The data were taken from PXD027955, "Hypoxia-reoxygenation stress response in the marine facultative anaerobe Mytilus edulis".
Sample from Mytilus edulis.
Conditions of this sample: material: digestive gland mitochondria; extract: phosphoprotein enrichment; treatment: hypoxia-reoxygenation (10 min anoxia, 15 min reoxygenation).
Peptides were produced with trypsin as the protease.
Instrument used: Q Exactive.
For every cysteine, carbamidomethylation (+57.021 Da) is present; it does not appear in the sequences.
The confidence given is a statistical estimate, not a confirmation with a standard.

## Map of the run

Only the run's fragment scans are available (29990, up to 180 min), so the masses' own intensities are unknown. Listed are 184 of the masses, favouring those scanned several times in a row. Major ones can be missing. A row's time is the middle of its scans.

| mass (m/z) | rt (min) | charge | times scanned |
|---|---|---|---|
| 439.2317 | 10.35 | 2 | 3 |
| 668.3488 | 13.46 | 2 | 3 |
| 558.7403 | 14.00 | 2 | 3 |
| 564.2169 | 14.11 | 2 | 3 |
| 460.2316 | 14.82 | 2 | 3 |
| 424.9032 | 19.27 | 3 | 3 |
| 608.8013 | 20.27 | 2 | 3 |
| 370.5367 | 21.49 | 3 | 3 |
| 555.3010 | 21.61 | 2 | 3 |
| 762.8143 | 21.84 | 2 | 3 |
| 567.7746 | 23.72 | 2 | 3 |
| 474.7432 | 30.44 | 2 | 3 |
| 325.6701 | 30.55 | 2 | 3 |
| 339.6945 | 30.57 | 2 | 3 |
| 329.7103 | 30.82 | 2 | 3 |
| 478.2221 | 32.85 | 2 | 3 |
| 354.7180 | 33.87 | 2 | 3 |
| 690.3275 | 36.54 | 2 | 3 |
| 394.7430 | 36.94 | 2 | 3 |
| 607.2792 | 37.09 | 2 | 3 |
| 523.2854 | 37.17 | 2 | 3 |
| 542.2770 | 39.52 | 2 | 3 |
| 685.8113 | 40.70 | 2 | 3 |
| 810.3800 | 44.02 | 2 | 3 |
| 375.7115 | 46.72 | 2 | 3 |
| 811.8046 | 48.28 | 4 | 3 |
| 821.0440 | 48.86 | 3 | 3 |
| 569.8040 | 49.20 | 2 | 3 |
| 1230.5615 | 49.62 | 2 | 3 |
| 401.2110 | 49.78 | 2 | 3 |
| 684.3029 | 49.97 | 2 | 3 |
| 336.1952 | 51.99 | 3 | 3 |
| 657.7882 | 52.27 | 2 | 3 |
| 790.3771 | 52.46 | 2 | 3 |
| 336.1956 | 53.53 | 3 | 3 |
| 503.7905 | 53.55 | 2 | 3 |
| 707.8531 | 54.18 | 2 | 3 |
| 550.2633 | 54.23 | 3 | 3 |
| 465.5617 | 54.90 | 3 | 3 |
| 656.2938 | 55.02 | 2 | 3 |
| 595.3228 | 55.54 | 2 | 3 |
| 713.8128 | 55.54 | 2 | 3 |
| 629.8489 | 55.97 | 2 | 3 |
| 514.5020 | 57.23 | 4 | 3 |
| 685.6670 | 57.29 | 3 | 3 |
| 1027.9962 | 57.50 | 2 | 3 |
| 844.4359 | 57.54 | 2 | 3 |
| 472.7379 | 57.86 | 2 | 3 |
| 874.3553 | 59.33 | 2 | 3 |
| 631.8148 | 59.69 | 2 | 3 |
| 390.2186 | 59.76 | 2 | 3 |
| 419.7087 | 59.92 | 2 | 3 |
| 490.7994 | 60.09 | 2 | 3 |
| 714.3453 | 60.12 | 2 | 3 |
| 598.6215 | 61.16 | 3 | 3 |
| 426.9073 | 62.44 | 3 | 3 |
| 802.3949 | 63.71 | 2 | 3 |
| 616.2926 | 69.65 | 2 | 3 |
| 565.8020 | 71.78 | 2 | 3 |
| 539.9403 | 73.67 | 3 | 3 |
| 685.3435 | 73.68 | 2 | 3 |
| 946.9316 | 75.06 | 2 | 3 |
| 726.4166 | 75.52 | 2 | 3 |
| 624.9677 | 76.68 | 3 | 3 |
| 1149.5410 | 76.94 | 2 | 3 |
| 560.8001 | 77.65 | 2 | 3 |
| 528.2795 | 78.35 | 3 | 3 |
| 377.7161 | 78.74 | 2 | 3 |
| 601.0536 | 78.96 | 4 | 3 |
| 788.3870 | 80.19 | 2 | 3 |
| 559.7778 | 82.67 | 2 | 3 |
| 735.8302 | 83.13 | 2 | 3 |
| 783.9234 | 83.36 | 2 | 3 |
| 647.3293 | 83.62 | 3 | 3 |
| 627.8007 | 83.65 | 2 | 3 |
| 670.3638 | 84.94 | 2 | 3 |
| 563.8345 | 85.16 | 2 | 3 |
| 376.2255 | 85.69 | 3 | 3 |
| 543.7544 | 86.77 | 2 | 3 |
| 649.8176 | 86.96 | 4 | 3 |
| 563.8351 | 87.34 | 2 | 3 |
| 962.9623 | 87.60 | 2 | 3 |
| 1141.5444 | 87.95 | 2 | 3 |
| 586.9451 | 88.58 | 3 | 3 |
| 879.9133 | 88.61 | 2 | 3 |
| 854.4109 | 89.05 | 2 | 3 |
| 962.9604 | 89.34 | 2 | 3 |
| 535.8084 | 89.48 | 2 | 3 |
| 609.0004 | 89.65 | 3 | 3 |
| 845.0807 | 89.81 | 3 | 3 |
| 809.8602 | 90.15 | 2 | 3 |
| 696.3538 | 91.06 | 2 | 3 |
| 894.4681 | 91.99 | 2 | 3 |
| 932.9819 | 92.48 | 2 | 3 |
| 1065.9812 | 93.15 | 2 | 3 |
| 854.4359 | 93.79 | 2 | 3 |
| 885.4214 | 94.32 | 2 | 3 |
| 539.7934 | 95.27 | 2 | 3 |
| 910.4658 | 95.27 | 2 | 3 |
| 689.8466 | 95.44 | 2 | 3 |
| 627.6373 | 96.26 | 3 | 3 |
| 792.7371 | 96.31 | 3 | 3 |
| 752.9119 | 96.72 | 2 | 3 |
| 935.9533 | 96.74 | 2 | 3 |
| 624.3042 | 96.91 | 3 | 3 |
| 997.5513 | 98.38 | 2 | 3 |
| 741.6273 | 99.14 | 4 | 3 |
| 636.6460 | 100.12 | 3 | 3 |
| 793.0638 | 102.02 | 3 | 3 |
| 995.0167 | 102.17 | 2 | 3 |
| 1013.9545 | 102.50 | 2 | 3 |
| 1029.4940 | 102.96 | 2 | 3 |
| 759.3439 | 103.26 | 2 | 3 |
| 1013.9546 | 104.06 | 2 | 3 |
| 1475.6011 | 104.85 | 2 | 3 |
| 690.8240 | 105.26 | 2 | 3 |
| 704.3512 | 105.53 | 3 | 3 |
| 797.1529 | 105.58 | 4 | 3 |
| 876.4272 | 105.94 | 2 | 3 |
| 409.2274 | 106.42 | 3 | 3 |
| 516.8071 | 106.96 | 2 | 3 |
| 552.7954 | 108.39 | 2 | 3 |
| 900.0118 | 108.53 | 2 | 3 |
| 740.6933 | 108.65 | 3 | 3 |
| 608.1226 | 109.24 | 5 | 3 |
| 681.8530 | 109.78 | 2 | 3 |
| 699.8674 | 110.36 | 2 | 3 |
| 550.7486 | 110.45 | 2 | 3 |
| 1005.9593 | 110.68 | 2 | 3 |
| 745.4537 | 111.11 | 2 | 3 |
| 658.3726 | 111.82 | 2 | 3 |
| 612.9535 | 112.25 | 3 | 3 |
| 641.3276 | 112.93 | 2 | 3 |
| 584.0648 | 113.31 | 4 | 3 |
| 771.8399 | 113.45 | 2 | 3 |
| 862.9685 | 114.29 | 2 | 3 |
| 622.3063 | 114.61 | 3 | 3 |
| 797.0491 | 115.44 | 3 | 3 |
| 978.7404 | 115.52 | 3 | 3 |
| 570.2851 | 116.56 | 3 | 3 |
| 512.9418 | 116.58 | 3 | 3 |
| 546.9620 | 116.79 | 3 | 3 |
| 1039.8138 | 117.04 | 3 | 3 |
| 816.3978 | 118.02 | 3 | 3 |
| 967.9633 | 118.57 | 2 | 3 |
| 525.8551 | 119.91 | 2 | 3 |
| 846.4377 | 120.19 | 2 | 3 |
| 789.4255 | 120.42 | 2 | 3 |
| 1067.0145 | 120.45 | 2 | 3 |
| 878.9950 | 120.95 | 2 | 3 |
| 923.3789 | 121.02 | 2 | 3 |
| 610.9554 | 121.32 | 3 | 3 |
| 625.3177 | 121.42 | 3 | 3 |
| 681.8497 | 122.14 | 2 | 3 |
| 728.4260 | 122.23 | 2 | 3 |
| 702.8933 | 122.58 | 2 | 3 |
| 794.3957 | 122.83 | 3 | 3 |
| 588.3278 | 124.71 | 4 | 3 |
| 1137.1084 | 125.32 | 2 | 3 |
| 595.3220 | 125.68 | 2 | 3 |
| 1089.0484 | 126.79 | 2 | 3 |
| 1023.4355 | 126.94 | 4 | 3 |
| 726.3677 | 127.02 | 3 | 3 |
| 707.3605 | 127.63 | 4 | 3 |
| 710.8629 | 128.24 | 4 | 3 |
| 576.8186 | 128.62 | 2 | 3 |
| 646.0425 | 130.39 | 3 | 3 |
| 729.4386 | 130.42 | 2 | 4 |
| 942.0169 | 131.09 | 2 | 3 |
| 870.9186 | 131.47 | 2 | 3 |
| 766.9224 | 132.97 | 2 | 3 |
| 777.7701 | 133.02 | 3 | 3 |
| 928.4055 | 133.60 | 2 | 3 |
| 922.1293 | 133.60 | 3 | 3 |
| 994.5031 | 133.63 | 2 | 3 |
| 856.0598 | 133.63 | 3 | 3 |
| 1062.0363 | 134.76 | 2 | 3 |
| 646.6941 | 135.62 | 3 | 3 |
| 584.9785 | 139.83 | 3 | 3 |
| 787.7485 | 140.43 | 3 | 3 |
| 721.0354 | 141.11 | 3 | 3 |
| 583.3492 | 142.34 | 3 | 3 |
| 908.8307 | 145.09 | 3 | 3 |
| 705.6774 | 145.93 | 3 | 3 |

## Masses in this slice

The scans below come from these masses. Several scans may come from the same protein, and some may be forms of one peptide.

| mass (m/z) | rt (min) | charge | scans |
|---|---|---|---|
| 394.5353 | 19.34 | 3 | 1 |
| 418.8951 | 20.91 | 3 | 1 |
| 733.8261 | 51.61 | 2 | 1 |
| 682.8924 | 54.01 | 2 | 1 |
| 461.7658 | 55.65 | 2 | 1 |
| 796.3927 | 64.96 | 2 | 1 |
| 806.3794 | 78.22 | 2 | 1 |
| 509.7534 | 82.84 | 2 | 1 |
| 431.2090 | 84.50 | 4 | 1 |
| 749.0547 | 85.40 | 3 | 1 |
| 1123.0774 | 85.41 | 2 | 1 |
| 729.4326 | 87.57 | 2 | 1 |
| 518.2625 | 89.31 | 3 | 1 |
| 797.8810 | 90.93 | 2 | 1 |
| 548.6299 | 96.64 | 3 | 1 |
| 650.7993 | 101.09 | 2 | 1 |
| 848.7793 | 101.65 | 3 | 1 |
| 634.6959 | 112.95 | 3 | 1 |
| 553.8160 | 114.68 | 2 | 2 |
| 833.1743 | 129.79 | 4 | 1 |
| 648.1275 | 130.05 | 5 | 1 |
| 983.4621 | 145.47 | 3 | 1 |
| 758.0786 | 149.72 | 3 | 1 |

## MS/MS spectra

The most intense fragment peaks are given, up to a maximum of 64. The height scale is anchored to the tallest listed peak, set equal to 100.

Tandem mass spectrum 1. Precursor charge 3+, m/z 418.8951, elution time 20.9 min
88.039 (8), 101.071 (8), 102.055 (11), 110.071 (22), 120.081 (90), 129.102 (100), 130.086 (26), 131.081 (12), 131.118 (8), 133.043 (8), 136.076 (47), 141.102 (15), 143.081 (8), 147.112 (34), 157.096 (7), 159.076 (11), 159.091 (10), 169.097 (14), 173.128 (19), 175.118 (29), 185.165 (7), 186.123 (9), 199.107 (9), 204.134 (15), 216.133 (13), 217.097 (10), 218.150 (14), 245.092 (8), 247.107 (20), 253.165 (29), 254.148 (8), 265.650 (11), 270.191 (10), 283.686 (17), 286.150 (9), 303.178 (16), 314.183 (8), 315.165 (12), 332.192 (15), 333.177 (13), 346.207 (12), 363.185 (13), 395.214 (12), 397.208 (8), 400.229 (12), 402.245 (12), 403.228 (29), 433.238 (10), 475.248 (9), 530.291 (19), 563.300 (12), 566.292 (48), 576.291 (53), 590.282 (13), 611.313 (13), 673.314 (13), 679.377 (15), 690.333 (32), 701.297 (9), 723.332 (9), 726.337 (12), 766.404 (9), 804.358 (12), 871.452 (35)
Proposed peptide: APSKPALDEGAAK, 90%
From: RDH12 (MEDL_38747, A0A8S3T1H4)
Ions assigned:
- Imm-D, 88.039
- Imm-E, 102.055
- y_1-H2O, 129.102
- y_1-NH3, 130.086
- a_2, 141.102
- y_1, 147.112
- b_2, 169.097
- y_2, 218.150
- y_4, 346.207
- y_12^3, 395.214
- y_5, 475.248
- y_6, 590.282
- y_9, 871.452

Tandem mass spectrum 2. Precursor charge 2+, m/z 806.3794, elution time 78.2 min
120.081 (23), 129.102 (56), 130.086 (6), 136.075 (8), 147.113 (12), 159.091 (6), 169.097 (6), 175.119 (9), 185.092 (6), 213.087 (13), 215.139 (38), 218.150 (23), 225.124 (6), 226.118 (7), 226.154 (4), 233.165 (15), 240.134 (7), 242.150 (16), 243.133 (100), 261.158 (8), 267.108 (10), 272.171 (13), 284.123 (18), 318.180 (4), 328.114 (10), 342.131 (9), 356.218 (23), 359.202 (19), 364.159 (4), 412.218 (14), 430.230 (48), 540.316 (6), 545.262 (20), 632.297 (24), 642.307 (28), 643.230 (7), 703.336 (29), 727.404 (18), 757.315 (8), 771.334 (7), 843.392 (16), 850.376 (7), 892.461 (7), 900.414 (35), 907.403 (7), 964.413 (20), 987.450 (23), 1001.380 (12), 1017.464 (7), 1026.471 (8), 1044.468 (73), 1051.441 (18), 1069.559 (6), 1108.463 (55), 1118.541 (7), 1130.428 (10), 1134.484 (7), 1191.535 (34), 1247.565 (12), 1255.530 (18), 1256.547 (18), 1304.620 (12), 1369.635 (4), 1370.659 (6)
Proposed peptide: LELFGSGGM[Oxidation]ASGESPR as its M+1 isotope, 99%
From: IolG (MEDL_37342, A0A8S3SU72)
Ions assigned:
- Imm-F, 120.081
- y_1, 175.119
- a_2, 215.139
- b_2-H2O, 225.124
- b_2, 243.133
- y_2, 272.171
- internal-LFG, 318.180
- b_3, 356.218
- y_3, 359.202
- y_5, 545.262
- y_6, 632.297
- y_7, 703.336
- y_9-CH4SO, 843.392
- y_8, 850.376
- y_10-CH4SO, 900.414
- y_9, 907.403
- y_10, 964.413
- y_11-CH4SO, 987.450
- y_12-CH4SO, 1044.468
- y_11, 1051.441
- y_12, 1108.463
- y_13-CH4SO, 1191.535
- y_13, 1255.530
- y_14-CH4SO, 1304.620

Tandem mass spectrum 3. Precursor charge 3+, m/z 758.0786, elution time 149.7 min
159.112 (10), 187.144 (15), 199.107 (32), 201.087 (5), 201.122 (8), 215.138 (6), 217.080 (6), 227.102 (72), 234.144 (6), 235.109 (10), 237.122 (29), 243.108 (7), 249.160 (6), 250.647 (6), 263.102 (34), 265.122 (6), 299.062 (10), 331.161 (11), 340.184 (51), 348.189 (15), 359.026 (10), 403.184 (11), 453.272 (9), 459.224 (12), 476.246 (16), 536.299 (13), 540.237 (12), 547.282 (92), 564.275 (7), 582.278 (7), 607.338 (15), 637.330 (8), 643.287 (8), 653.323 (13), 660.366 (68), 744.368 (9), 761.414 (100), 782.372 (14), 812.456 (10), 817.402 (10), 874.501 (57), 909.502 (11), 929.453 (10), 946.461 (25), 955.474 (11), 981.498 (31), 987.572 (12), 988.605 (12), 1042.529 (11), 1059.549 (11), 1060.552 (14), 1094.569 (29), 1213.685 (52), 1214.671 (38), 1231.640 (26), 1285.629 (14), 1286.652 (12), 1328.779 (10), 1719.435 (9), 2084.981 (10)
Proposed peptide: SVGNAGLAEFLPELLTIAQNSK, 90%
From: MTTP (MEDL_52423, A0A8S3U2B6)
Ions assigned:
- a_2, 159.112
- internal-LT-CO, 187.144
- internal-PE-CO, 199.107
- internal-AE, 201.087
- internal-LT, 215.138
- internal-PE, 227.102
- y_2, 234.144
- internal-QN, 243.108
- y_3-NH3, 331.161
- internal-LPE, 340.184
- y_3, 348.189
- internal-LPEL, 453.272
- y_4-NH3, 459.224
- y_4, 476.246
- y_5, 547.282
- b_7-NH3, 582.278
- y_11^2, 607.338
- b_8-NH3, 653.323
- y_6, 660.366
- y_7, 761.414
- b_9-NH3, 782.372
- y_8, 874.501
- b_10-NH3, 929.453
- b_10, 946.461
- y_9, 987.572
- b_11-NH3, 1042.529
- b_11, 1059.549
- b_11 iso1, 1060.552
- y_11, 1213.685
- b_13, 1285.629

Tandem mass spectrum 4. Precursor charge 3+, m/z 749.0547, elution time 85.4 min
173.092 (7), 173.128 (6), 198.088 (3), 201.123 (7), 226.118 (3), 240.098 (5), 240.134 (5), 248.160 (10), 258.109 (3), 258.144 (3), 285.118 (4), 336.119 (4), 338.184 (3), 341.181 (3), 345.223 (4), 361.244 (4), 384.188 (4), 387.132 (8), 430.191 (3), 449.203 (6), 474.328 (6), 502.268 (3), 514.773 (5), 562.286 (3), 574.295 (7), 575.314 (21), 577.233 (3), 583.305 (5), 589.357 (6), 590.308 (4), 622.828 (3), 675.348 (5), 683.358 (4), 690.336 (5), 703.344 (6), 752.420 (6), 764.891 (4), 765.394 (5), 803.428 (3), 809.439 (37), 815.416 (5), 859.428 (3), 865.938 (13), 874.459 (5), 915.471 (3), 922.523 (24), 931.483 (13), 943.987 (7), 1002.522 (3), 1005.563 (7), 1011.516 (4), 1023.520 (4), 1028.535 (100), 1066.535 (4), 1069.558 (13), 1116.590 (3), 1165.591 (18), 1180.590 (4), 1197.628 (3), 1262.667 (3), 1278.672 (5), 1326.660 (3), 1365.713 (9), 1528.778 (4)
Proposed peptide: LSGTGVTTYSLHPGAIDTELGR, 99%
From: RDH12 (MEDL_38747, A0A8S3T1H4)
Ions assigned:
- a_2, 173.128
- b_2, 201.123
- internal-PGA, 226.118
- b_3-H2O, 240.134
- b_3, 258.144
- internal-SLH, 338.184
- b_4-H2O, 341.181
- y_3, 345.223
- y_10^2, 514.773
- y_11-H2O^2, 574.295
- y_5, 575.314
- y_11^2, 583.305
- y_13^2, 683.358
- y_6, 690.336
- y_14^2, 764.891
- y_14^2 iso1, 765.394
- y_7, 803.428
- y_15^2, 815.416
- y_16^2, 865.938
- y_8, 874.459
- y_17^2, 915.471
- y_9, 931.483
- y_18^2, 943.987
- y_10-NH3, 1011.516
- y_10, 1028.535
- y_21^2, 1066.535
- y_11, 1165.591
- y_12, 1278.672
- y_13, 1365.713
- y_14, 1528.778
Likely co-fragmented peptide: TAEQM[Oxidation]LGYDLITK, 2+, precursor 749.88. Ions: b_2 173.092, y_2 248.160, y_3 361.244, b_4 430.191, y_4 474.328, y_5 589.357, y_6 752.420, y_7 809.439, y_8 922.523, y_9 1069.558, y_11 1326.660

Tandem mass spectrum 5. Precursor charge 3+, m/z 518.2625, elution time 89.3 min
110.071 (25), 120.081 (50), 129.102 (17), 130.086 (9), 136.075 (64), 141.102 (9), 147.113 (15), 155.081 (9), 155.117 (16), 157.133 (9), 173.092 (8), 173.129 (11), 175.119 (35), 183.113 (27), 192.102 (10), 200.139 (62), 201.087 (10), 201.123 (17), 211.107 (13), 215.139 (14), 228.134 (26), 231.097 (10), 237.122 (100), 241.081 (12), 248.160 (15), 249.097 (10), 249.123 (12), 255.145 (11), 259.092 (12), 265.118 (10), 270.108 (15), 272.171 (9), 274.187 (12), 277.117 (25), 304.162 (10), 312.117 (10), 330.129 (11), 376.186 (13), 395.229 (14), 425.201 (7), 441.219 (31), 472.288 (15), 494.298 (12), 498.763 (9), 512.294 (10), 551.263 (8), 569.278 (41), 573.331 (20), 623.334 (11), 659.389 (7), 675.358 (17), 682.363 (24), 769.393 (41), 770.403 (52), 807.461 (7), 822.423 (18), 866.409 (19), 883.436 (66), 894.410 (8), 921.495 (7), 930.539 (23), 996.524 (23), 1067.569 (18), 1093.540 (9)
Proposed peptide: NLEEALNSLQHER, 99%
From: BICD (MEDL_60630, A0A8S3V3Q7)
Ions assigned:
- Imm-H, 110.071
- y_1, 175.119
- a_2, 200.139
- b_2-NH3, 211.107
- b_2, 228.134
- y_2, 304.162
- internal-EEA-H2O, 312.117
- internal-EEA, 330.129
- y_3, 441.219
- y_8^2, 498.763
- y_4-H2O, 551.263
- y_4, 569.278
- y_5, 682.363
- y_6, 769.393
- y_7-NH3, 866.409
- y_7, 883.436
- y_8, 996.524

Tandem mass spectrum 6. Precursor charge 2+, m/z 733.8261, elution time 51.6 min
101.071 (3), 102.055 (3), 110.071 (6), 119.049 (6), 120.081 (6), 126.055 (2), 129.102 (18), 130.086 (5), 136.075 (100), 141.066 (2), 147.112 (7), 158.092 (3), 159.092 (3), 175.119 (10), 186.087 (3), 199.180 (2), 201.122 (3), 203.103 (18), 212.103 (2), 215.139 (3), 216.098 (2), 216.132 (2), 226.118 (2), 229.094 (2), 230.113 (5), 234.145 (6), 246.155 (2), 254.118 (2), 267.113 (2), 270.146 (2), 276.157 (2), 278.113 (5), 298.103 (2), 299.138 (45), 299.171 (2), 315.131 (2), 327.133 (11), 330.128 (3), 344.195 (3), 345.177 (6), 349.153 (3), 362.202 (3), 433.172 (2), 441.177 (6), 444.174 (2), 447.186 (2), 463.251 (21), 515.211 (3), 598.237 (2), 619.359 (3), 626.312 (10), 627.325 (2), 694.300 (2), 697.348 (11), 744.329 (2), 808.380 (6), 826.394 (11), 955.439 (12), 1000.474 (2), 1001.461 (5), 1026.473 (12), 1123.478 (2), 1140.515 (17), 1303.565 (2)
Proposed peptide: YYNAEEAYTQSK, 99%
From: RDH12 (MEDL_38747, A0A8S3T1H4)
Ions assigned:
- Imm-Q, 101.071
- Imm-E, 102.055
- y_1-H2O, 129.102
- y_1-NH3, 130.086
- Imm-Y, 136.075
- y_1, 147.112
- internal-NA-CO, 158.092
- internal-NA, 186.087
- internal-TQ-H2O, 212.103
- internal-QS, 216.098
- y_2-H2O, 216.132
- internal-TQ, 230.113
- y_2, 234.145
- internal-YN, 278.113
- a_2, 299.138
- internal-NAE, 315.131
- b_2, 327.133
- internal-AEE, 330.128
- y_3-H2O, 344.195
- y_3-NH3, 345.177
- internal-YNA, 349.153
- y_3, 362.202
- b_3, 441.177
- internal-NAEE, 444.174
- y_4, 463.251
- y_5, 626.312
- y_6, 697.348
- y_7-H2O, 808.380
- y_7, 826.394
- y_8, 955.439
- y_9, 1026.473
- y_10-NH3, 1123.478
- y_10, 1140.515
- y_11, 1303.565

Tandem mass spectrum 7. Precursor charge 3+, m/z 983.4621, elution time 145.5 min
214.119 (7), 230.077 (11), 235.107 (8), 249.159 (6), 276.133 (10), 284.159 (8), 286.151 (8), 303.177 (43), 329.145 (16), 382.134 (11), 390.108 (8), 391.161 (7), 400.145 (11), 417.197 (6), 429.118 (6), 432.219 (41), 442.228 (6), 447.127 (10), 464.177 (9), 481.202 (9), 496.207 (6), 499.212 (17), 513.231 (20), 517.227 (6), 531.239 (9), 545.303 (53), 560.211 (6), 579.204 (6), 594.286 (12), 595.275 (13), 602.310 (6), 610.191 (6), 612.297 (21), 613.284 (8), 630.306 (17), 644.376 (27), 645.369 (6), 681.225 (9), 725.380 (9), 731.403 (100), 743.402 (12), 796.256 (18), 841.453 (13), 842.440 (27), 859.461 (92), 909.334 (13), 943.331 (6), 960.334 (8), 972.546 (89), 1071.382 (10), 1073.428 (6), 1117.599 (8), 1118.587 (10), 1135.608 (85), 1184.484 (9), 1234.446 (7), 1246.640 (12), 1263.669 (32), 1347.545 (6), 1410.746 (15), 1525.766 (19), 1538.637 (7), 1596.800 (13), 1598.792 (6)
Proposed peptide: VNDSTIIGCGGDYADFQYLQSVIEQR, 99%
From: Proteasome subunit beta (MEDL_16952, A0A8S3RB77)
Ions assigned:
- b_2, 214.119
- internal-ND, 230.077
- internal-YA, 235.107
- internal-FQ, 276.133
- y_2-NH3, 286.151
- y_2, 303.177
- b_3, 329.145
- internal-CGGD, 390.108
- internal-DFQ, 391.161
- internal-DSTI, 417.197
- y_3, 432.219
- b_5-H2O, 499.212
- b_5, 517.227
- y_4, 545.303
- a_6, 602.310
- b_6-H2O, 612.297
- b_6-NH3, 613.284
- b_6, 630.306
- y_5, 644.376
- b_7-H2O, 725.380
- y_6, 731.403
- y_7-H2O, 841.453
- y_7-NH3, 842.440
- y_7, 859.461
- y_8, 972.546
- y_9-H2O, 1117.599
- y_9-NH3, 1118.587
- y_9, 1135.608
- y_10-NH3, 1246.640
- y_10, 1263.669
- y_11, 1410.746
- y_12, 1525.766
- b_15, 1538.637
- y_13, 1596.800

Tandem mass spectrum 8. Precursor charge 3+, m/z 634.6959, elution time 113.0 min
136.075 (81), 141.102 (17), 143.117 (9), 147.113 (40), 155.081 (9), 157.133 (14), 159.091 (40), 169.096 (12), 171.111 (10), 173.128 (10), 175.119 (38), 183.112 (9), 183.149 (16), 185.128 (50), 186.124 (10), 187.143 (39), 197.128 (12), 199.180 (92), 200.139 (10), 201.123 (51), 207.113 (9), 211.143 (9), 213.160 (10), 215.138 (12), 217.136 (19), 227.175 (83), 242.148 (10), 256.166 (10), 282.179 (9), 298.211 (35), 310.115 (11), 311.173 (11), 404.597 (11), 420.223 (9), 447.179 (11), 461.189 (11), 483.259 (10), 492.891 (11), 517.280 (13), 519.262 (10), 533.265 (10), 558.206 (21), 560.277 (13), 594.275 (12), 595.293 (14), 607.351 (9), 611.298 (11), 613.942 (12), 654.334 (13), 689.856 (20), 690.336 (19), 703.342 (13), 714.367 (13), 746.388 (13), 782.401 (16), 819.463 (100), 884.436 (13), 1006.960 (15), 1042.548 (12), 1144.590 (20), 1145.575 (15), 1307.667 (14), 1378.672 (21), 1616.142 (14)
Proposed peptide: LLLALAYSTHPGEYLLK, 99%
From: MTTP (MEDL_52423, A0A8S3U2B6)
Ions assigned:
- Imm-Y, 136.075
- y_1, 147.113
- y_3^2, 187.143
- a_2, 199.180
- b_2, 227.175
- internal-ALA, 256.166
- internal-LLA, 298.211
- y_11^2, 654.334
- y_12^2, 689.856
- y_13^2, 746.388
- y_7, 819.463
- y_10, 1144.590
- y_11, 1307.667

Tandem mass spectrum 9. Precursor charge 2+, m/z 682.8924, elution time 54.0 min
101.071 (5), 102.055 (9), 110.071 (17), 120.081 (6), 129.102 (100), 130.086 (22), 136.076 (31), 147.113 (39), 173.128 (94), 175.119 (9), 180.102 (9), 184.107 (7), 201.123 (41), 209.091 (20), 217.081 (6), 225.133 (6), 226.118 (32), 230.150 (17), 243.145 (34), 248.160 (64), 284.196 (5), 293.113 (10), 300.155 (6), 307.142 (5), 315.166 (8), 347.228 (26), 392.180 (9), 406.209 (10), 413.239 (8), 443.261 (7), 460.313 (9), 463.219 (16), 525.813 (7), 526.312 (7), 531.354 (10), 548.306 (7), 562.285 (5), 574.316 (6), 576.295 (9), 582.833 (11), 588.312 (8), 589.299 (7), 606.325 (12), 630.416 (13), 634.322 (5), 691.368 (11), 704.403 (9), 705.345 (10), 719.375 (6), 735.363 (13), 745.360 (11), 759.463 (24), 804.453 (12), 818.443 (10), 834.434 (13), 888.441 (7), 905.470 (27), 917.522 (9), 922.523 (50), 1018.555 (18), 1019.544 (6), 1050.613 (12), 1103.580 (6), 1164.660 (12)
Proposed peptide: SINKYEVAIVTK, 99%
From: Proteasome subunit beta (MEDL_16952, A0A8S3RB77)
Ions assigned:
- Imm-E, 102.055
- y_1-H2O, 129.102
- y_1-NH3, 130.086
- Imm-Y, 136.076
- y_1, 147.113
- a_2, 173.128
- b_2, 201.123
- y_2-H2O, 230.150
- internal-NK, 243.145
- y_2, 248.160
- internal-VAI, 284.196
- internal-YE, 293.113
- internal-EVA, 300.155
- b_3, 315.166
- y_3, 347.228
- internal-YEV, 392.180
- internal-NKY, 406.209
- internal-EVAI, 413.239
- b_4, 443.261
- y_4, 460.313
- internal-YEVA, 463.219
- y_9^2, 525.813
- y_9^2 iso1, 526.312
- y_5, 531.354
- y_10-NH3^2, 574.316
- y_10^2, 582.833
- b_5-H2O, 588.312
- b_5-NH3, 589.299
- b_5, 606.325
- y_6, 630.416
- b_6, 735.363
- y_7, 759.463
- b_7, 834.434
- b_8-NH3, 888.441
- b_8, 905.470
- y_8, 922.523
- b_9, 1018.555
- y_9, 1050.613
- y_10, 1164.660

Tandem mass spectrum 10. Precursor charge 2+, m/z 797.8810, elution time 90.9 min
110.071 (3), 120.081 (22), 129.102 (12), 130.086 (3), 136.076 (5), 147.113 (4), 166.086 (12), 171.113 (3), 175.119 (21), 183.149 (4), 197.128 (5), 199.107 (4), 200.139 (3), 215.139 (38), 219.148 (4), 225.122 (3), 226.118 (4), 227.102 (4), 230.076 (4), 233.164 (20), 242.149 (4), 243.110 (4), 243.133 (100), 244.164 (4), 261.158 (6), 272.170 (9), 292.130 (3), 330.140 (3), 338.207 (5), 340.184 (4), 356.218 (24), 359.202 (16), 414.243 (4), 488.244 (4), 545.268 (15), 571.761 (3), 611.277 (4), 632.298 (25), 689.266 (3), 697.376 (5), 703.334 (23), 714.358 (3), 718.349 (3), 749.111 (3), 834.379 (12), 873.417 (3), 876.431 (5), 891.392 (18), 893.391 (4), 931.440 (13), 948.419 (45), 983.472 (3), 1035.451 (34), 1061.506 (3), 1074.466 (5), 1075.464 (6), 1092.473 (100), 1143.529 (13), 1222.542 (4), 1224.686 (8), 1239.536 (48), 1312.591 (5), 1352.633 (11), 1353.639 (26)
Proposed peptide: LELFGSGGMASGESPR, 99%
From: IolG (MEDL_37342, A0A8S3SU72)
Ions assigned:
- Imm-F, 120.081
- y_1, 175.119
- a_2, 215.139
- b_2-H2O, 225.122
- internal-LF-CO, 233.164
- b_2, 243.133
- internal-LF, 261.158
- y_2, 272.170
- internal-FGS, 292.130
- b_3-H2O, 338.207
- b_3, 356.218
- y_3, 359.202
- y_4, 488.244
- y_5, 545.268
- y_13-H2O^2, 611.277
- y_6, 632.298
- y_7, 703.334
- y_8, 834.379
- y_9, 891.392
- y_10, 948.419
- y_11, 1035.451
- y_12-H2O, 1074.466
- y_12-H2O iso1, 1075.464
- y_12, 1092.473
- y_13, 1239.536
- y_14, 1352.633

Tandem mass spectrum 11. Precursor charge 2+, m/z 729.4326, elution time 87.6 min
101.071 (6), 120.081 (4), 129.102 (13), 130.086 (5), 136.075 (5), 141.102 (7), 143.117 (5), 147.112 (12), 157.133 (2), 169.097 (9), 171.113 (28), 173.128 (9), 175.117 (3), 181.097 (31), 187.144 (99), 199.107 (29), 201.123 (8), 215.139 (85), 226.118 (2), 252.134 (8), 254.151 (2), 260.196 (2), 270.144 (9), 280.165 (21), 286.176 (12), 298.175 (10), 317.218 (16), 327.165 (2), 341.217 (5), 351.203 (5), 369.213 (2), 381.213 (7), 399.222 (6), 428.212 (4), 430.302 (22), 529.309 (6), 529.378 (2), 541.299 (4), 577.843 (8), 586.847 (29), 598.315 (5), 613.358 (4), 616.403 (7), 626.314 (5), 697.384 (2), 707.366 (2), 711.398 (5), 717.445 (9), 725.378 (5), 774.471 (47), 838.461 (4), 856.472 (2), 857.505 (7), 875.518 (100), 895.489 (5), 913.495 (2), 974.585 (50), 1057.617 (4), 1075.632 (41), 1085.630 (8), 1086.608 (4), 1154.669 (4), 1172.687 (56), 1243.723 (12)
Proposed peptide: TLAPTVTGTSVLGIK, 99%
From: Proteasome subunit beta (MEDL_16952, A0A8S3RB77)
Ions assigned:
- y_1-H2O, 129.102
- y_1-NH3, 130.086
- internal-AP-CO, 141.102
- internal-LG-CO, 143.117
- y_1, 147.112
- internal-AP, 169.097
- internal-LG, 171.113
- internal-TV-CO, 173.128
- internal-PT-H2O, 181.097
- a_2, 187.144
- internal-PT, 199.107
- internal-TV, 201.123
- b_2, 215.139
- internal-APT-H2O, 252.134
- y_2, 260.196
- internal-APT, 270.144
- internal-PTV-H2O, 280.165
- b_3, 286.176
- internal-PTV, 298.175
- y_3, 317.218
- internal-APTV, 369.213
- internal-PTVT, 399.222
- y_4, 430.302
- y_12-H2O^2, 577.843
- y_12^2, 586.847
- y_13-H2O^2, 613.358
- y_6, 616.403
- y_7, 717.445
- y_8, 774.471
- y_9-H2O, 857.505
- y_9, 875.518
- y_10, 974.585
- y_11-H2O, 1057.617
- y_11, 1075.632
- y_12-H2O, 1154.669
- y_12, 1172.687
- y_13, 1243.723

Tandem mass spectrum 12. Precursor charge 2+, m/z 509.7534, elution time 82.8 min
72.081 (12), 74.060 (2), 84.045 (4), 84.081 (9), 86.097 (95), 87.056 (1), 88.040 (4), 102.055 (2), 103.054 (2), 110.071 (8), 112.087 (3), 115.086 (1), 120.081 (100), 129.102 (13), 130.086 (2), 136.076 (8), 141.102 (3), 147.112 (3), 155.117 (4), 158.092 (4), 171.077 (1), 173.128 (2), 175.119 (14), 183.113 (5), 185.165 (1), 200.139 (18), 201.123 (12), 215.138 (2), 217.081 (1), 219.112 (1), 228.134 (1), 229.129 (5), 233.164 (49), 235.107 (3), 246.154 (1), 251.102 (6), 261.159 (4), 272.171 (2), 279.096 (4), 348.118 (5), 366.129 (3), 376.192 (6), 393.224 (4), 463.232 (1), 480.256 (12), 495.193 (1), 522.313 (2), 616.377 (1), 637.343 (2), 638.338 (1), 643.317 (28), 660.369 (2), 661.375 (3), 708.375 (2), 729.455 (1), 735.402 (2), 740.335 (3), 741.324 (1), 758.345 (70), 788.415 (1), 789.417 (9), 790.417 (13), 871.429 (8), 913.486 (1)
Proposed peptide: FIDYSFAR, 99%
From: Large ribosomal subunit protein uL4m (MEDL_62930, A0A8S3VAX0)
Ions assigned:
- Imm-L/I, 86.097
- Imm-D, 88.040
- Imm-R-NH3, 112.087
- Imm-F, 120.081
- Imm-Y, 136.076
- y_1-NH3, 158.092
- y_1, 175.119
- internal-FA, 219.112
- y_2-NH3, 229.129
- a_2, 233.164
- internal-SF, 235.107
- y_2, 246.154
- internal-YS, 251.102
- b_2, 261.159
- internal-DY, 279.096
- internal-DYS-H2O, 348.118
- internal-DYS, 366.129
- y_3, 393.224
- y_4-NH3, 463.232
- y_4, 480.256
- y_5, 643.317
- y_6-H2O, 740.335
- y_6-NH3, 741.324
- y_6, 758.345
- y_7, 871.429

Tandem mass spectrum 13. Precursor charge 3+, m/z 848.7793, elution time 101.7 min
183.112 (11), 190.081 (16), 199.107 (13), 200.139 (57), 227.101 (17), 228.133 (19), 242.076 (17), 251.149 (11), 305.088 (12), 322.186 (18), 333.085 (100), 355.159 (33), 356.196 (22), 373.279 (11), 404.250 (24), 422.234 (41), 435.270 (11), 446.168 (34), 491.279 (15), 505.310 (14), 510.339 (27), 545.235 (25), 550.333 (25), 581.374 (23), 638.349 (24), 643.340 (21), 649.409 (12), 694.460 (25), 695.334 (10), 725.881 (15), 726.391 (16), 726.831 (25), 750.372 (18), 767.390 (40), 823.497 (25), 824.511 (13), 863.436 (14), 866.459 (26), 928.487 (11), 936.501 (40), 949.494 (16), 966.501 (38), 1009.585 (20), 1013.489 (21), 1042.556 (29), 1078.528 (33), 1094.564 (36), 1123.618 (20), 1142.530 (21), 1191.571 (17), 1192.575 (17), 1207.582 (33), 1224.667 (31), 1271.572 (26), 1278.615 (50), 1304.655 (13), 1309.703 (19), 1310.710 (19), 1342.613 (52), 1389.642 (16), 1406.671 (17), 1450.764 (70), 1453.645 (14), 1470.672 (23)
Proposed peptide: DGCIVKPPVQPETNWEIAHLIK, 99%
From: Proteasome subunit beta (MEDL_16952, A0A8S3RB77)
Ions assigned:
- a_3, 305.088
- internal-IAH, 322.186
- b_3, 333.085
- internal-QPE, 355.159
- y_3, 373.279
- internal-PPVQ, 422.234
- internal-IAHL, 435.270
- b_4, 446.168
- y_4, 510.339
- b_5, 545.235
- y_5, 581.374
- y_6, 694.460
- y_12^2, 725.881
- y_7, 823.497
- y_16^2, 936.501
- b_9, 966.501
- y_8, 1009.585
- b_10, 1094.564
- y_9, 1123.618
- y_10, 1224.667
- y_12, 1450.764
Likely co-fragmented peptide: NIQAEEM[Oxidation]VEFSSGLK, 2+, precursor 849.40. Ions: b_2 228.133, y_4 404.250, y_5 491.279, y_6 638.349, y_7 767.390, y_8 866.459, y_9 1013.489, y_10 1142.530, y_11 1271.572, y_12 1342.613, y_13 1470.672

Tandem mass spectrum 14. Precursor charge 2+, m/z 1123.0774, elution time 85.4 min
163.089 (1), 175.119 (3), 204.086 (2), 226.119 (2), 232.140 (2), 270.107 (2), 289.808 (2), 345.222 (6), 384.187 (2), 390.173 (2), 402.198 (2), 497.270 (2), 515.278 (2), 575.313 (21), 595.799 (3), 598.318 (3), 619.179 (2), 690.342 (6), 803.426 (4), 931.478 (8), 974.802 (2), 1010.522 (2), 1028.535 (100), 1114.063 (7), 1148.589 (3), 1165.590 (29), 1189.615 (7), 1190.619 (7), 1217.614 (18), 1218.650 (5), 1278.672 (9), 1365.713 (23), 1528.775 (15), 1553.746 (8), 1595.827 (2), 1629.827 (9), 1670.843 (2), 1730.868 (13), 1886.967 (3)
The same neutral mass as scan 4, at another charge and at about the same time. The peaks in common include that scan's y_6, y_7, y_9, y_10, y_11, y_12, y_13 and y_14.
Proposed peptide: LSGTGVTTYSLHPGAIDTELGR, 99%
From: RDH12 (MEDL_38747, A0A8S3T1H4)
Ions assigned:
- y_1, 175.119
- internal-PGA, 226.119
- y_2, 232.140
- y_3, 345.222
- b_6-H2O, 497.270
- b_6, 515.278
- y_5, 575.313
- b_7-H2O, 598.318
- y_6, 690.342
- y_7, 803.426
- y_9, 931.478
- y_10-H2O, 1010.522
- y_10, 1028.535
- prec-H2O^2, 1114.063
- y_11, 1165.590
- a_12, 1189.615
- a_12 iso1, 1190.619
- b_12, 1217.614
- y_12, 1278.672
- y_13, 1365.713
- y_14, 1528.775
- y_15, 1629.827
- b_17, 1670.843
- y_16, 1730.868
- y_18, 1886.967

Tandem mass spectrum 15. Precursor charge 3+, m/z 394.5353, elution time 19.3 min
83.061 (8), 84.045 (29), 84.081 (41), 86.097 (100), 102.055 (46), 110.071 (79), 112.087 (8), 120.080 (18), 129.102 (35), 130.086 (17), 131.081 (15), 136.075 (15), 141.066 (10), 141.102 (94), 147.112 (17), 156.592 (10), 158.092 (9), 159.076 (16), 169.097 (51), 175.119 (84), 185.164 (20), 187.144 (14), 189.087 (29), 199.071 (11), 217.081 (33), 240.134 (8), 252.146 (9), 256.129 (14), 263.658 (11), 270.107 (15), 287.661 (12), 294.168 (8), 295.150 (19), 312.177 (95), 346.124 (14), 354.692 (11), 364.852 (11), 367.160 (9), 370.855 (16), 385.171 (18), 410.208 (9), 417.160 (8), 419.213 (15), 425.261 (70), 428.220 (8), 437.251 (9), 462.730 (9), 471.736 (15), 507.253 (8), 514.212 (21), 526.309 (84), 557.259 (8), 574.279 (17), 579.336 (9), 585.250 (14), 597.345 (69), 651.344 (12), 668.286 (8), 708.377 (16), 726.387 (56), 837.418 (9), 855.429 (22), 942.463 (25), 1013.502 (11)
Proposed peptide: [Gln->pyro-Glu]-QTVNETTLHR, 90%
From: Innexin (MEDL_63518, A0A8S3V638)
Ions assigned:
- a_1, 84.045
- Imm-L/I, 86.097
- Imm-E, 102.055
- Imm-H, 110.071
- Imm-R-NH3, 112.087
- y_2^2, 156.592
- y_1-NH3, 158.092
- y_1, 175.119
- y_4^2, 263.658
- y_2-H2O, 294.168
- y_2-NH3, 295.150
- y_2, 312.177
- y_3, 425.261
- y_4, 526.309

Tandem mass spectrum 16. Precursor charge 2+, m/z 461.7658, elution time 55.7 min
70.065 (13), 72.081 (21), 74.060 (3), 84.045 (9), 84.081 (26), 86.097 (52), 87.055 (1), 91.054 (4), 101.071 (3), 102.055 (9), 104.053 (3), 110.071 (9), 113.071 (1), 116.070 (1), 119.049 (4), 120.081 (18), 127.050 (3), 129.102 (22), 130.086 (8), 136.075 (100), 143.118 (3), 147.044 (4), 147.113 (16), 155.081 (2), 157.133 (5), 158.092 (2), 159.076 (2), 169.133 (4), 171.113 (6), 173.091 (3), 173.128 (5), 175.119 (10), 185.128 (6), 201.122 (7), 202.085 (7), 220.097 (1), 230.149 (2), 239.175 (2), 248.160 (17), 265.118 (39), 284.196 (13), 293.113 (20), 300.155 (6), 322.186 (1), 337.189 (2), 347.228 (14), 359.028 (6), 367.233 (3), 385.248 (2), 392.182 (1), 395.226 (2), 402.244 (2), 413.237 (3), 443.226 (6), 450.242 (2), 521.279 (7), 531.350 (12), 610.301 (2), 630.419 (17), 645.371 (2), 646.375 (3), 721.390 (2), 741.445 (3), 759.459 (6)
Compared with scan 9, the neutral mass is about 442.25 Da lighter. Shared peaks include scan 9's y_1, y_2, y_3, y_5, y_6 and y_7. Moved by the same mass: that scan's b_6 to 293.113 (b_2 here), b_7 to 392.182 (b_3 here).
Proposed peptide: YEVAIVTK, 99%
From: Proteasome subunit beta (MEDL_16952, A0A8S3RB77)
Ions assigned:
- Imm-V, 72.081
- Imm-T, 74.060
- Imm-E-H2O, 84.045
- Imm-K-NH3, 84.081
- Imm-L/I, 86.097
- Imm-E, 102.055
- y_1-H2O, 129.102
- y_1-NH3, 130.086
- Imm-Y, 136.075
- internal-VA-CO, 143.118
- y_1, 147.113
- internal-AI-CO, 157.133
- internal-VA, 171.113
- internal-VT-CO, 173.128
- internal-AI, 185.128
- internal-VT, 201.122
- y_2-H2O, 230.149
- y_2, 248.160
- a_2, 265.118
- internal-VAI, 284.196
- b_2, 293.113
- internal-EVA, 300.155
- y_3, 347.228
- b_3, 392.182
- internal-EVAI, 413.237
- y_5, 531.350
- y_6, 630.419
- y_7-H2O, 741.445
- y_7, 759.459

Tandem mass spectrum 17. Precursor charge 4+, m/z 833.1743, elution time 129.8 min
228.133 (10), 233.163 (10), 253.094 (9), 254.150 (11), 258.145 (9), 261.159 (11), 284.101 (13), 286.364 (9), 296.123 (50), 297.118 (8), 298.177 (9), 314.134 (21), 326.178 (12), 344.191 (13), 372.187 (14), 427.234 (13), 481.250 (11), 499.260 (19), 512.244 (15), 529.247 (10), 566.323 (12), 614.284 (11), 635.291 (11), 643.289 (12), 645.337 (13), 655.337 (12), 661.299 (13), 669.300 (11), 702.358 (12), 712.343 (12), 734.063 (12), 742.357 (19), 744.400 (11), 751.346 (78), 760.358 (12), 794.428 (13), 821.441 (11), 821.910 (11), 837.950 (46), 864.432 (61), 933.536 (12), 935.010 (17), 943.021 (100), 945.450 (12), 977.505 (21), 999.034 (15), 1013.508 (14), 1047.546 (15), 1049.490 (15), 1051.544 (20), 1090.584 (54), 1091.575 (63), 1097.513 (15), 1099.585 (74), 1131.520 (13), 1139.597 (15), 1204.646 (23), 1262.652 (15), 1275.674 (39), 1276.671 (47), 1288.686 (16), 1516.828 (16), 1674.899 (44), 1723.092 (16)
Proposed peptide: GSGGLMSAVWNAPSEPISALQANLLLHDHSQK as its M+1 isotope, 98%
From: MTTP (MEDL_52423, A0A8S3U2B6)
Ions assigned:
- internal-NL, 228.133
- internal-HD, 253.094
- y_2-NH3, 258.145
- internal-PSE-H2O, 296.123
- internal-PIS, 298.177
- internal-PSE, 314.134
- y_3-H2O, 344.191
- b_5, 372.187
- y_4-H2O, 481.250
- y_4, 499.260
- y_5, 614.284
- b_8-H2O, 643.289
- b_8, 661.299
- b_9-H2O, 742.357
- y_6, 751.346
- b_9, 760.358
- y_14^2, 794.428
- y_15^2, 837.950
- y_7, 864.432
- y_17^2, 943.021
- y_8, 977.505
- y_18-NH3^2, 999.034
- y_9, 1090.584
- y_20^2, 1099.585
- b_12, 1131.520
- y_10, 1204.646
- y_11, 1275.674
- y_23-NH3^2, 1276.671
- y_13, 1516.828
- y_15, 1674.899

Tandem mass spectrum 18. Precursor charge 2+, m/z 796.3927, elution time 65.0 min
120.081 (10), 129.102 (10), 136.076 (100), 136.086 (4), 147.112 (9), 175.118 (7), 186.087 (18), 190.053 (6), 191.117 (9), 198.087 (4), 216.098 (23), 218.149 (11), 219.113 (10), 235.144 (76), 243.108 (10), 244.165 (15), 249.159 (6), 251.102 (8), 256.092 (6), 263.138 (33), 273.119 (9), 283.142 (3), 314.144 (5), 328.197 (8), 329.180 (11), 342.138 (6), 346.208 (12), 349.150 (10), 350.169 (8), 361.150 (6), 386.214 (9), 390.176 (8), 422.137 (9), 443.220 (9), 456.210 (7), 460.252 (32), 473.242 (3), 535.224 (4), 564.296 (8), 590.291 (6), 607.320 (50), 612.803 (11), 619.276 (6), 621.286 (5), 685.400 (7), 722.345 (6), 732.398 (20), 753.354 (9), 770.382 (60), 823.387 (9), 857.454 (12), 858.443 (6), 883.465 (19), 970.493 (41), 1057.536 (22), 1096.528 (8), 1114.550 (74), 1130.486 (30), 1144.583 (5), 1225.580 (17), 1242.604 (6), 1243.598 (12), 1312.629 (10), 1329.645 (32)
Proposed peptide: VYSQGSSLYFNQAK, 99%
From: FAS1 domain-containing protein (MEDL_61336, A0A8S3UVK6)
Ions assigned:
- Imm-F, 120.081
- y_1-H2O, 129.102
- Imm-Y, 136.076
- y_1, 147.112
- internal-QG, 186.087
- internal-SQ-H2O, 198.087
- internal-SQ, 216.098
- y_2, 218.149
- a_2, 235.144
- internal-NQ, 243.108
- internal-YS, 251.102
- b_2, 263.138
- internal-SQG, 273.119
- internal-NQA, 314.144
- y_3-H2O, 328.197
- y_3-NH3, 329.180
- y_3, 346.208
- b_3, 350.169
- internal-FNQ, 390.176
- y_4-NH3, 443.220
- y_4, 460.252
- y_5-NH3, 590.291
- y_5, 607.320
- y_11-H2O^2, 612.803
- y_6-NH3, 753.354
- y_6, 770.382
- y_7, 883.465
- y_8, 970.493
- y_9, 1057.536
- y_10-H2O, 1096.528
- y_10, 1114.550
- y_11-NH3, 1225.580
- y_11, 1242.604
- y_12-NH3, 1312.629
- y_12, 1329.645

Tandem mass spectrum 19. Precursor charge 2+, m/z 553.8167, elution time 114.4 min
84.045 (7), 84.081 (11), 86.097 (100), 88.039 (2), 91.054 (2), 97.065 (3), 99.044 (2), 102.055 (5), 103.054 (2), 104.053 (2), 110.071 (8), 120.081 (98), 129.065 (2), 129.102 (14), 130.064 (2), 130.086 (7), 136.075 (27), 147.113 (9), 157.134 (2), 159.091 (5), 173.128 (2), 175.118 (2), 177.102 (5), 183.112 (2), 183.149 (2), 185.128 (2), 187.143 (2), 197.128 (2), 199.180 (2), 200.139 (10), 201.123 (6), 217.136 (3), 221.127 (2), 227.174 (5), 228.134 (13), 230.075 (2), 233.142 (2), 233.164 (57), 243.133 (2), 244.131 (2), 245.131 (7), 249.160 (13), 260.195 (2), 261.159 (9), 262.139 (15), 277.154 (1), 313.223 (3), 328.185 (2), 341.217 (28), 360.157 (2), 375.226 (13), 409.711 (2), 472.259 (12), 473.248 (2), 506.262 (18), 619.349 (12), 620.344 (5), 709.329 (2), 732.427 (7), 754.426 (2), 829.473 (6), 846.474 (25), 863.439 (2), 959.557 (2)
Proposed peptide: FINLLMIDK, 99%
From: TRIB1_2 (MEDL_35368, A0A8S3SZ87)
Ions assigned:
- Imm-K-NH3, 84.081
- Imm-L/I, 86.097
- Imm-D, 88.039
- Imm-M, 104.053
- Imm-F, 120.081
- y_1-H2O, 129.102
- y_1-NH3, 130.086
- y_1, 147.113
- internal-LL-CO, 199.180
- internal-IN-CO, 200.139
- internal-LM-CO, 217.136
- internal-LL, 227.174
- internal-IN, 228.134
- a_2, 233.164
- y_2-H2O, 244.131
- internal-LM, 245.131
- b_2, 261.159
- y_2, 262.139
- internal-INL, 341.217
- internal-MID, 360.157
- y_3, 375.226
- internal-NLLM, 472.259
- y_4, 506.262
- y_5, 619.349
- y_6, 732.427
- y_7, 846.474
- y_8, 959.557

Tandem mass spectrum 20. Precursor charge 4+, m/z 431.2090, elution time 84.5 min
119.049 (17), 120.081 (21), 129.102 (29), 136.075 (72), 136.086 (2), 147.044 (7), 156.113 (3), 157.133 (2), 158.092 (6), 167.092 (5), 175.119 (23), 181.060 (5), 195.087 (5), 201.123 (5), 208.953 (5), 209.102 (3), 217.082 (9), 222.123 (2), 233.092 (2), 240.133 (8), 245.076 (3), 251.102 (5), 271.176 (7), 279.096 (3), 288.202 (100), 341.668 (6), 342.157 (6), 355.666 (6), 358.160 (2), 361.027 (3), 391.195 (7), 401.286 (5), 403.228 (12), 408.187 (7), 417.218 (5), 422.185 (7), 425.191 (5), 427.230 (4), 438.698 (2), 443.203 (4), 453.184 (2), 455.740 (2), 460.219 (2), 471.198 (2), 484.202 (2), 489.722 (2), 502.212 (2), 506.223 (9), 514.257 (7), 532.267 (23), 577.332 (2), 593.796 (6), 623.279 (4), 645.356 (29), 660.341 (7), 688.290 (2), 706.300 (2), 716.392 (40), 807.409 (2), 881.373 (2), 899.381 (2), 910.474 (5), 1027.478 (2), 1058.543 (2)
Proposed peptide: YDEKEFGHALEDLR, 99%
From: BICD (MEDL_60630, A0A8S3V3Q7)
Ions assigned:
- Imm-F, 120.081
- Imm-Y, 136.075
- y_1-NH3, 158.092
- internal-GH-CO, 167.092
- y_1, 175.119
- internal-GH, 195.087
- internal-HA, 209.102
- internal-DE-CO, 217.082
- internal-DE, 245.076
- a_2, 251.102
- y_2-NH3, 271.176
- b_2, 279.096
- y_2, 288.202
- internal-FGH, 342.157
- internal-LED, 358.160
- y_3, 403.228
- y_7^2, 427.230
- y_8^2, 455.740
- internal-EFGH, 471.198
- internal-DEKE, 502.212
- y_4-H2O, 514.257
- y_4, 532.267
- y_10^2, 593.796
- y_5, 645.356
- y_6, 716.392
- y_8, 910.474

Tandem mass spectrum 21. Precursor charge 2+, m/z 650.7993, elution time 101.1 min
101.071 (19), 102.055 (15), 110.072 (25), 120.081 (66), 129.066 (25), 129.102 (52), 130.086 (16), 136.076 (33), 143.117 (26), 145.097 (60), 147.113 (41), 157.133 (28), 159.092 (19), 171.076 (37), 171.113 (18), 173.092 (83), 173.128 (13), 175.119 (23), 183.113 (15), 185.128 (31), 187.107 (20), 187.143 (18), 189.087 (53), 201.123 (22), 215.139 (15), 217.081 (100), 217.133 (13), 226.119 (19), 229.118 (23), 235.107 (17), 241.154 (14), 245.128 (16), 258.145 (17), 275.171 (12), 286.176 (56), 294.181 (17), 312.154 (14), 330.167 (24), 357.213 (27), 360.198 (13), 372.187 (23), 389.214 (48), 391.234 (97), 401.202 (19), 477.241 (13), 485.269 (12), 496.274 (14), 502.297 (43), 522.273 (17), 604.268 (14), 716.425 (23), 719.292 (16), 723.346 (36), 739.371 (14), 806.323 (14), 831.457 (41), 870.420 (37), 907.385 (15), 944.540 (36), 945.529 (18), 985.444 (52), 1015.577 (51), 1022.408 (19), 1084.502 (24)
Proposed peptide: TDVDFSNMPFK, 99%
From: MTTP (MEDL_52423, A0A8S3U2B6)
Ions assigned:
- Imm-F, 120.081
- y_1-H2O, 129.102
- y_1-NH3, 130.086
- y_1, 147.113
- a_2, 189.087
- b_2, 217.081
- y_2, 294.181
- y_3, 391.234
- y_4, 522.273
- y_6, 723.346
- y_7, 870.420
- y_8, 985.444
- y_9, 1084.502
Likely co-fragmented peptide: TAIAIDTIINQK, 2+, precursor 650.88. Ions: b_2 173.092, y_2 275.171, b_3 286.176, b_4 357.213, y_3 389.214, y_4 502.297, y_6 716.425, y_7 831.457, y_8 944.540, y_9 1015.577

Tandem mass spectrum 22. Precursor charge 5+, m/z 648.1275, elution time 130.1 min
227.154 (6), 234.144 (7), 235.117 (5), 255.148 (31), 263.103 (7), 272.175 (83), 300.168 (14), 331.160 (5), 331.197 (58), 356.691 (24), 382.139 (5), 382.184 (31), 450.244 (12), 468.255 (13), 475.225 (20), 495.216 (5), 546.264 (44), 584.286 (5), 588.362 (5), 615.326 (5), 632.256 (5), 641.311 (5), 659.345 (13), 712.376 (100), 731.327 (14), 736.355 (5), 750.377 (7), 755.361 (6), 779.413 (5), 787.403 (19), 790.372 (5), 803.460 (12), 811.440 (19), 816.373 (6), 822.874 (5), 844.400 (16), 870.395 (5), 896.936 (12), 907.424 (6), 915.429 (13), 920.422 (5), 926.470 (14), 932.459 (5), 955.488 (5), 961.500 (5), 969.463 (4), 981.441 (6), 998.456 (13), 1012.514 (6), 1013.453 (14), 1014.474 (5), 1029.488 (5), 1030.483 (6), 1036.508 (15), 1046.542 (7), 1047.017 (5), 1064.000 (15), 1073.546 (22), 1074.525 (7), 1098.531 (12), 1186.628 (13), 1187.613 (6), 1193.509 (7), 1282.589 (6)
Proposed peptide: WIVDDSKDALANVQDEHLIFDVPFHPSK as its M+1 isotope, 90%
From: IolG (MEDL_37342, A0A8S3SU72)
Ions assigned:
- y_2, 234.144
- internal-HP, 235.117
- internal-FD, 263.103
- a_2, 272.175
- b_2, 300.168
- internal-DSK, 331.160
- y_3, 331.197
- y_6^2, 356.691
- internal-PFH, 382.184
- y_4-H2O, 450.244
- y_4, 468.255
- internal-DEHL, 495.216
- y_5, 615.326
- y_6, 712.376
- y_7, 811.440
- y_8, 926.470
- b_9-NH3, 1013.453
- b_9, 1030.483
- y_18^2, 1047.017
- y_9, 1073.546
- y_10, 1186.628

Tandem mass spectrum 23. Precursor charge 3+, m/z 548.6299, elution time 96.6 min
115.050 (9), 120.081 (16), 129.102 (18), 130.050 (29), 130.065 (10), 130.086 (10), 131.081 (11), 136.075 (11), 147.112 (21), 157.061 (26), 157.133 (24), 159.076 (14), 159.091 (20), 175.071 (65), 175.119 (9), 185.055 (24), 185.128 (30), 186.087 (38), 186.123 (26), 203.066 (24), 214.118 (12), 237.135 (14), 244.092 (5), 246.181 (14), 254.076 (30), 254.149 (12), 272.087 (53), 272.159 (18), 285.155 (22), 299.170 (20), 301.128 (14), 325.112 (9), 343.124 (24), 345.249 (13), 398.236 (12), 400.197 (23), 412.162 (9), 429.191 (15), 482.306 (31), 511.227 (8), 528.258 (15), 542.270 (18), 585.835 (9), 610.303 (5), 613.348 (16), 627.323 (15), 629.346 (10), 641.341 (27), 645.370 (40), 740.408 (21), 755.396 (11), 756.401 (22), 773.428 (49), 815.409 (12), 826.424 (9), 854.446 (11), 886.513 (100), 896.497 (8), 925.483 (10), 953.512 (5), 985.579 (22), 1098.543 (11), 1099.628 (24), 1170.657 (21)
Proposed peptide: DSSALANVLQYHVVK, 99%
From: FAS1 domain-containing protein (MEDL_61336, A0A8S3UVK6)
Ions assigned:
- y_1-H2O, 129.102
- y_1-NH3, 130.086
- internal-SA-CO, 131.081
- Imm-Y, 136.075
- y_1, 147.112
- internal-AL-CO, 157.133
- internal-SA, 159.076
- a_2, 175.071
- b_2-H2O, 185.055
- internal-AL, 185.128
- internal-AN, 186.087
- internal-NV-CO, 186.123
- b_2, 203.066
- internal-NV, 214.118
- internal-HV, 237.135
- y_2, 246.181
- internal-SAL-H2O, 254.149
- b_3-H2O, 272.087
- internal-SAL, 272.159
- internal-ANV, 285.155
- internal-LAN, 299.170
- internal-YH, 301.128
- b_4-H2O, 343.124
- y_3, 345.249
- internal-LANV, 398.236
- internal-YHV, 400.197
- y_4, 482.306
- internal-QYHV, 528.258
- internal-LQYH, 542.270
- y_10^2, 585.835
- y_5, 645.370
- y_6-NH3, 756.401
- y_6, 773.428
- y_7, 886.513
- y_8, 985.579
- y_9, 1099.628
- y_10, 1170.657

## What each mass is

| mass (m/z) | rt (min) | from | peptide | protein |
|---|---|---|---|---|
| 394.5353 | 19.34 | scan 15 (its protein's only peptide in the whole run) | [Gln->pyro-Glu]-QTVNETTLHR | Innexin (A0A8S3V638) (rests on one peptide) |
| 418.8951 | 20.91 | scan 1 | APSKPALDEGAAK | RDH12 (A0A8S3T1H4) |
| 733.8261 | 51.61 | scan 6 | YYNAEEAYTQSK | RDH12 (A0A8S3T1H4) |
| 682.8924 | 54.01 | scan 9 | SINKYEVAIVTK | Proteasome subunit beta (A0A8S3RB77) |
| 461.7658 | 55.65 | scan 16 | YEVAIVTK | Proteasome subunit beta (A0A8S3RB77) |
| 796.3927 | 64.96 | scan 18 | VYSQGSSLYFNQAK | FAS1 domain-containing protein (A0A8S3UVK6) |
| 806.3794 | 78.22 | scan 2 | LELFGSGGM[Oxidation]ASGESPR as its M+1 isotope | IolG (A0A8S3SU72) |
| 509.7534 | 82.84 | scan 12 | FIDYSFAR | Large ribosomal subunit protein uL4m (A0A8S3VAX0) |
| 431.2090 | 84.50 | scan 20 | YDEKEFGHALEDLR | BICD (A0A8S3V3Q7) |
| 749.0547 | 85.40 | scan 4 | LSGTGVTTYSLHPGAIDTELGR | RDH12 (A0A8S3T1H4) |
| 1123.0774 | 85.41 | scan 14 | LSGTGVTTYSLHPGAIDTELGR | RDH12 (A0A8S3T1H4) |
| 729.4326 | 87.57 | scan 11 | TLAPTVTGTSVLGIK | Proteasome subunit beta (A0A8S3RB77) |
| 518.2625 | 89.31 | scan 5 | NLEEALNSLQHER | BICD (A0A8S3V3Q7) |
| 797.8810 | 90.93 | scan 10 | LELFGSGGMASGESPR | IolG (A0A8S3SU72) |
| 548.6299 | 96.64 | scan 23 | DSSALANVLQYHVVK | FAS1 domain-containing protein (A0A8S3UVK6) |
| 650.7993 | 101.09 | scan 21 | TDVDFSNMPFK | MTTP (A0A8S3U2B6) |
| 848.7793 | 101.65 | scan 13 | DGCIVKPPVQPETNWEIAHLIK | Proteasome subunit beta (A0A8S3RB77) |
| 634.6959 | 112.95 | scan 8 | LLLALAYSTHPGEYLLK | MTTP (A0A8S3U2B6) |
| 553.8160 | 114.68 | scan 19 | FINLLMIDK | TRIB1_2 (A0A8S3SZ87) |
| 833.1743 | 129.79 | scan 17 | GSGGLMSAVWNAPSEPISALQANLLLHDHSQK as its M+1 isotope | MTTP (A0A8S3U2B6) |
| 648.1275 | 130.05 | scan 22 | WIVDDSKDALANVQDEHLIFDVPFHPSK as its M+1 isotope | IolG (A0A8S3SU72) |
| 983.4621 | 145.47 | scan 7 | VNDSTIIGCGGDYADFQYLQSVIEQR | Proteasome subunit beta (A0A8S3RB77) |
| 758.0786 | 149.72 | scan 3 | SVGNAGLAEFLPELLTIAQNSK | MTTP (A0A8S3U2B6) |

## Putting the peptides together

- Scans 1, 4, 6 and 14: 3 peptides of RDH12 (MEDL_38747, A0A8S3T1H4). These scans cover residues 89-100, 114-135 and 158-170 of its 182 residues.
- Scans 2, 10 and 22: 2 peptides of IolG (MEDL_37342, A0A8S3SU72). These scans cover residues 73-100 and 291-306 of its 381 residues.
- Scans 3, 8, 17 and 21: 4 peptides of MTTP (MEDL_52423, A0A8S3U2B6). These scans cover residues 92-108, 176-197, 413-444 and 519-529 of its 573 residues.
- Scans 5 and 20: 2 peptides of BICD (MEDL_60630, A0A8S3V3Q7). These scans cover residues 231-243 and 462-475 of its 801 residues.
- Scans 7, 9, 11, 13 and 16: 5 peptides of Proteasome subunit beta (MEDL_16952, A0A8S3RB77). These scans cover residues 44-58, 88-113 and 226-259 of its 262 residues.
- Scans 18 and 23: 2 peptides of FAS1 domain-containing protein (MEDL_61336, A0A8S3UVK6). These scans cover residues 75-89 and 113-126 of its 315 residues.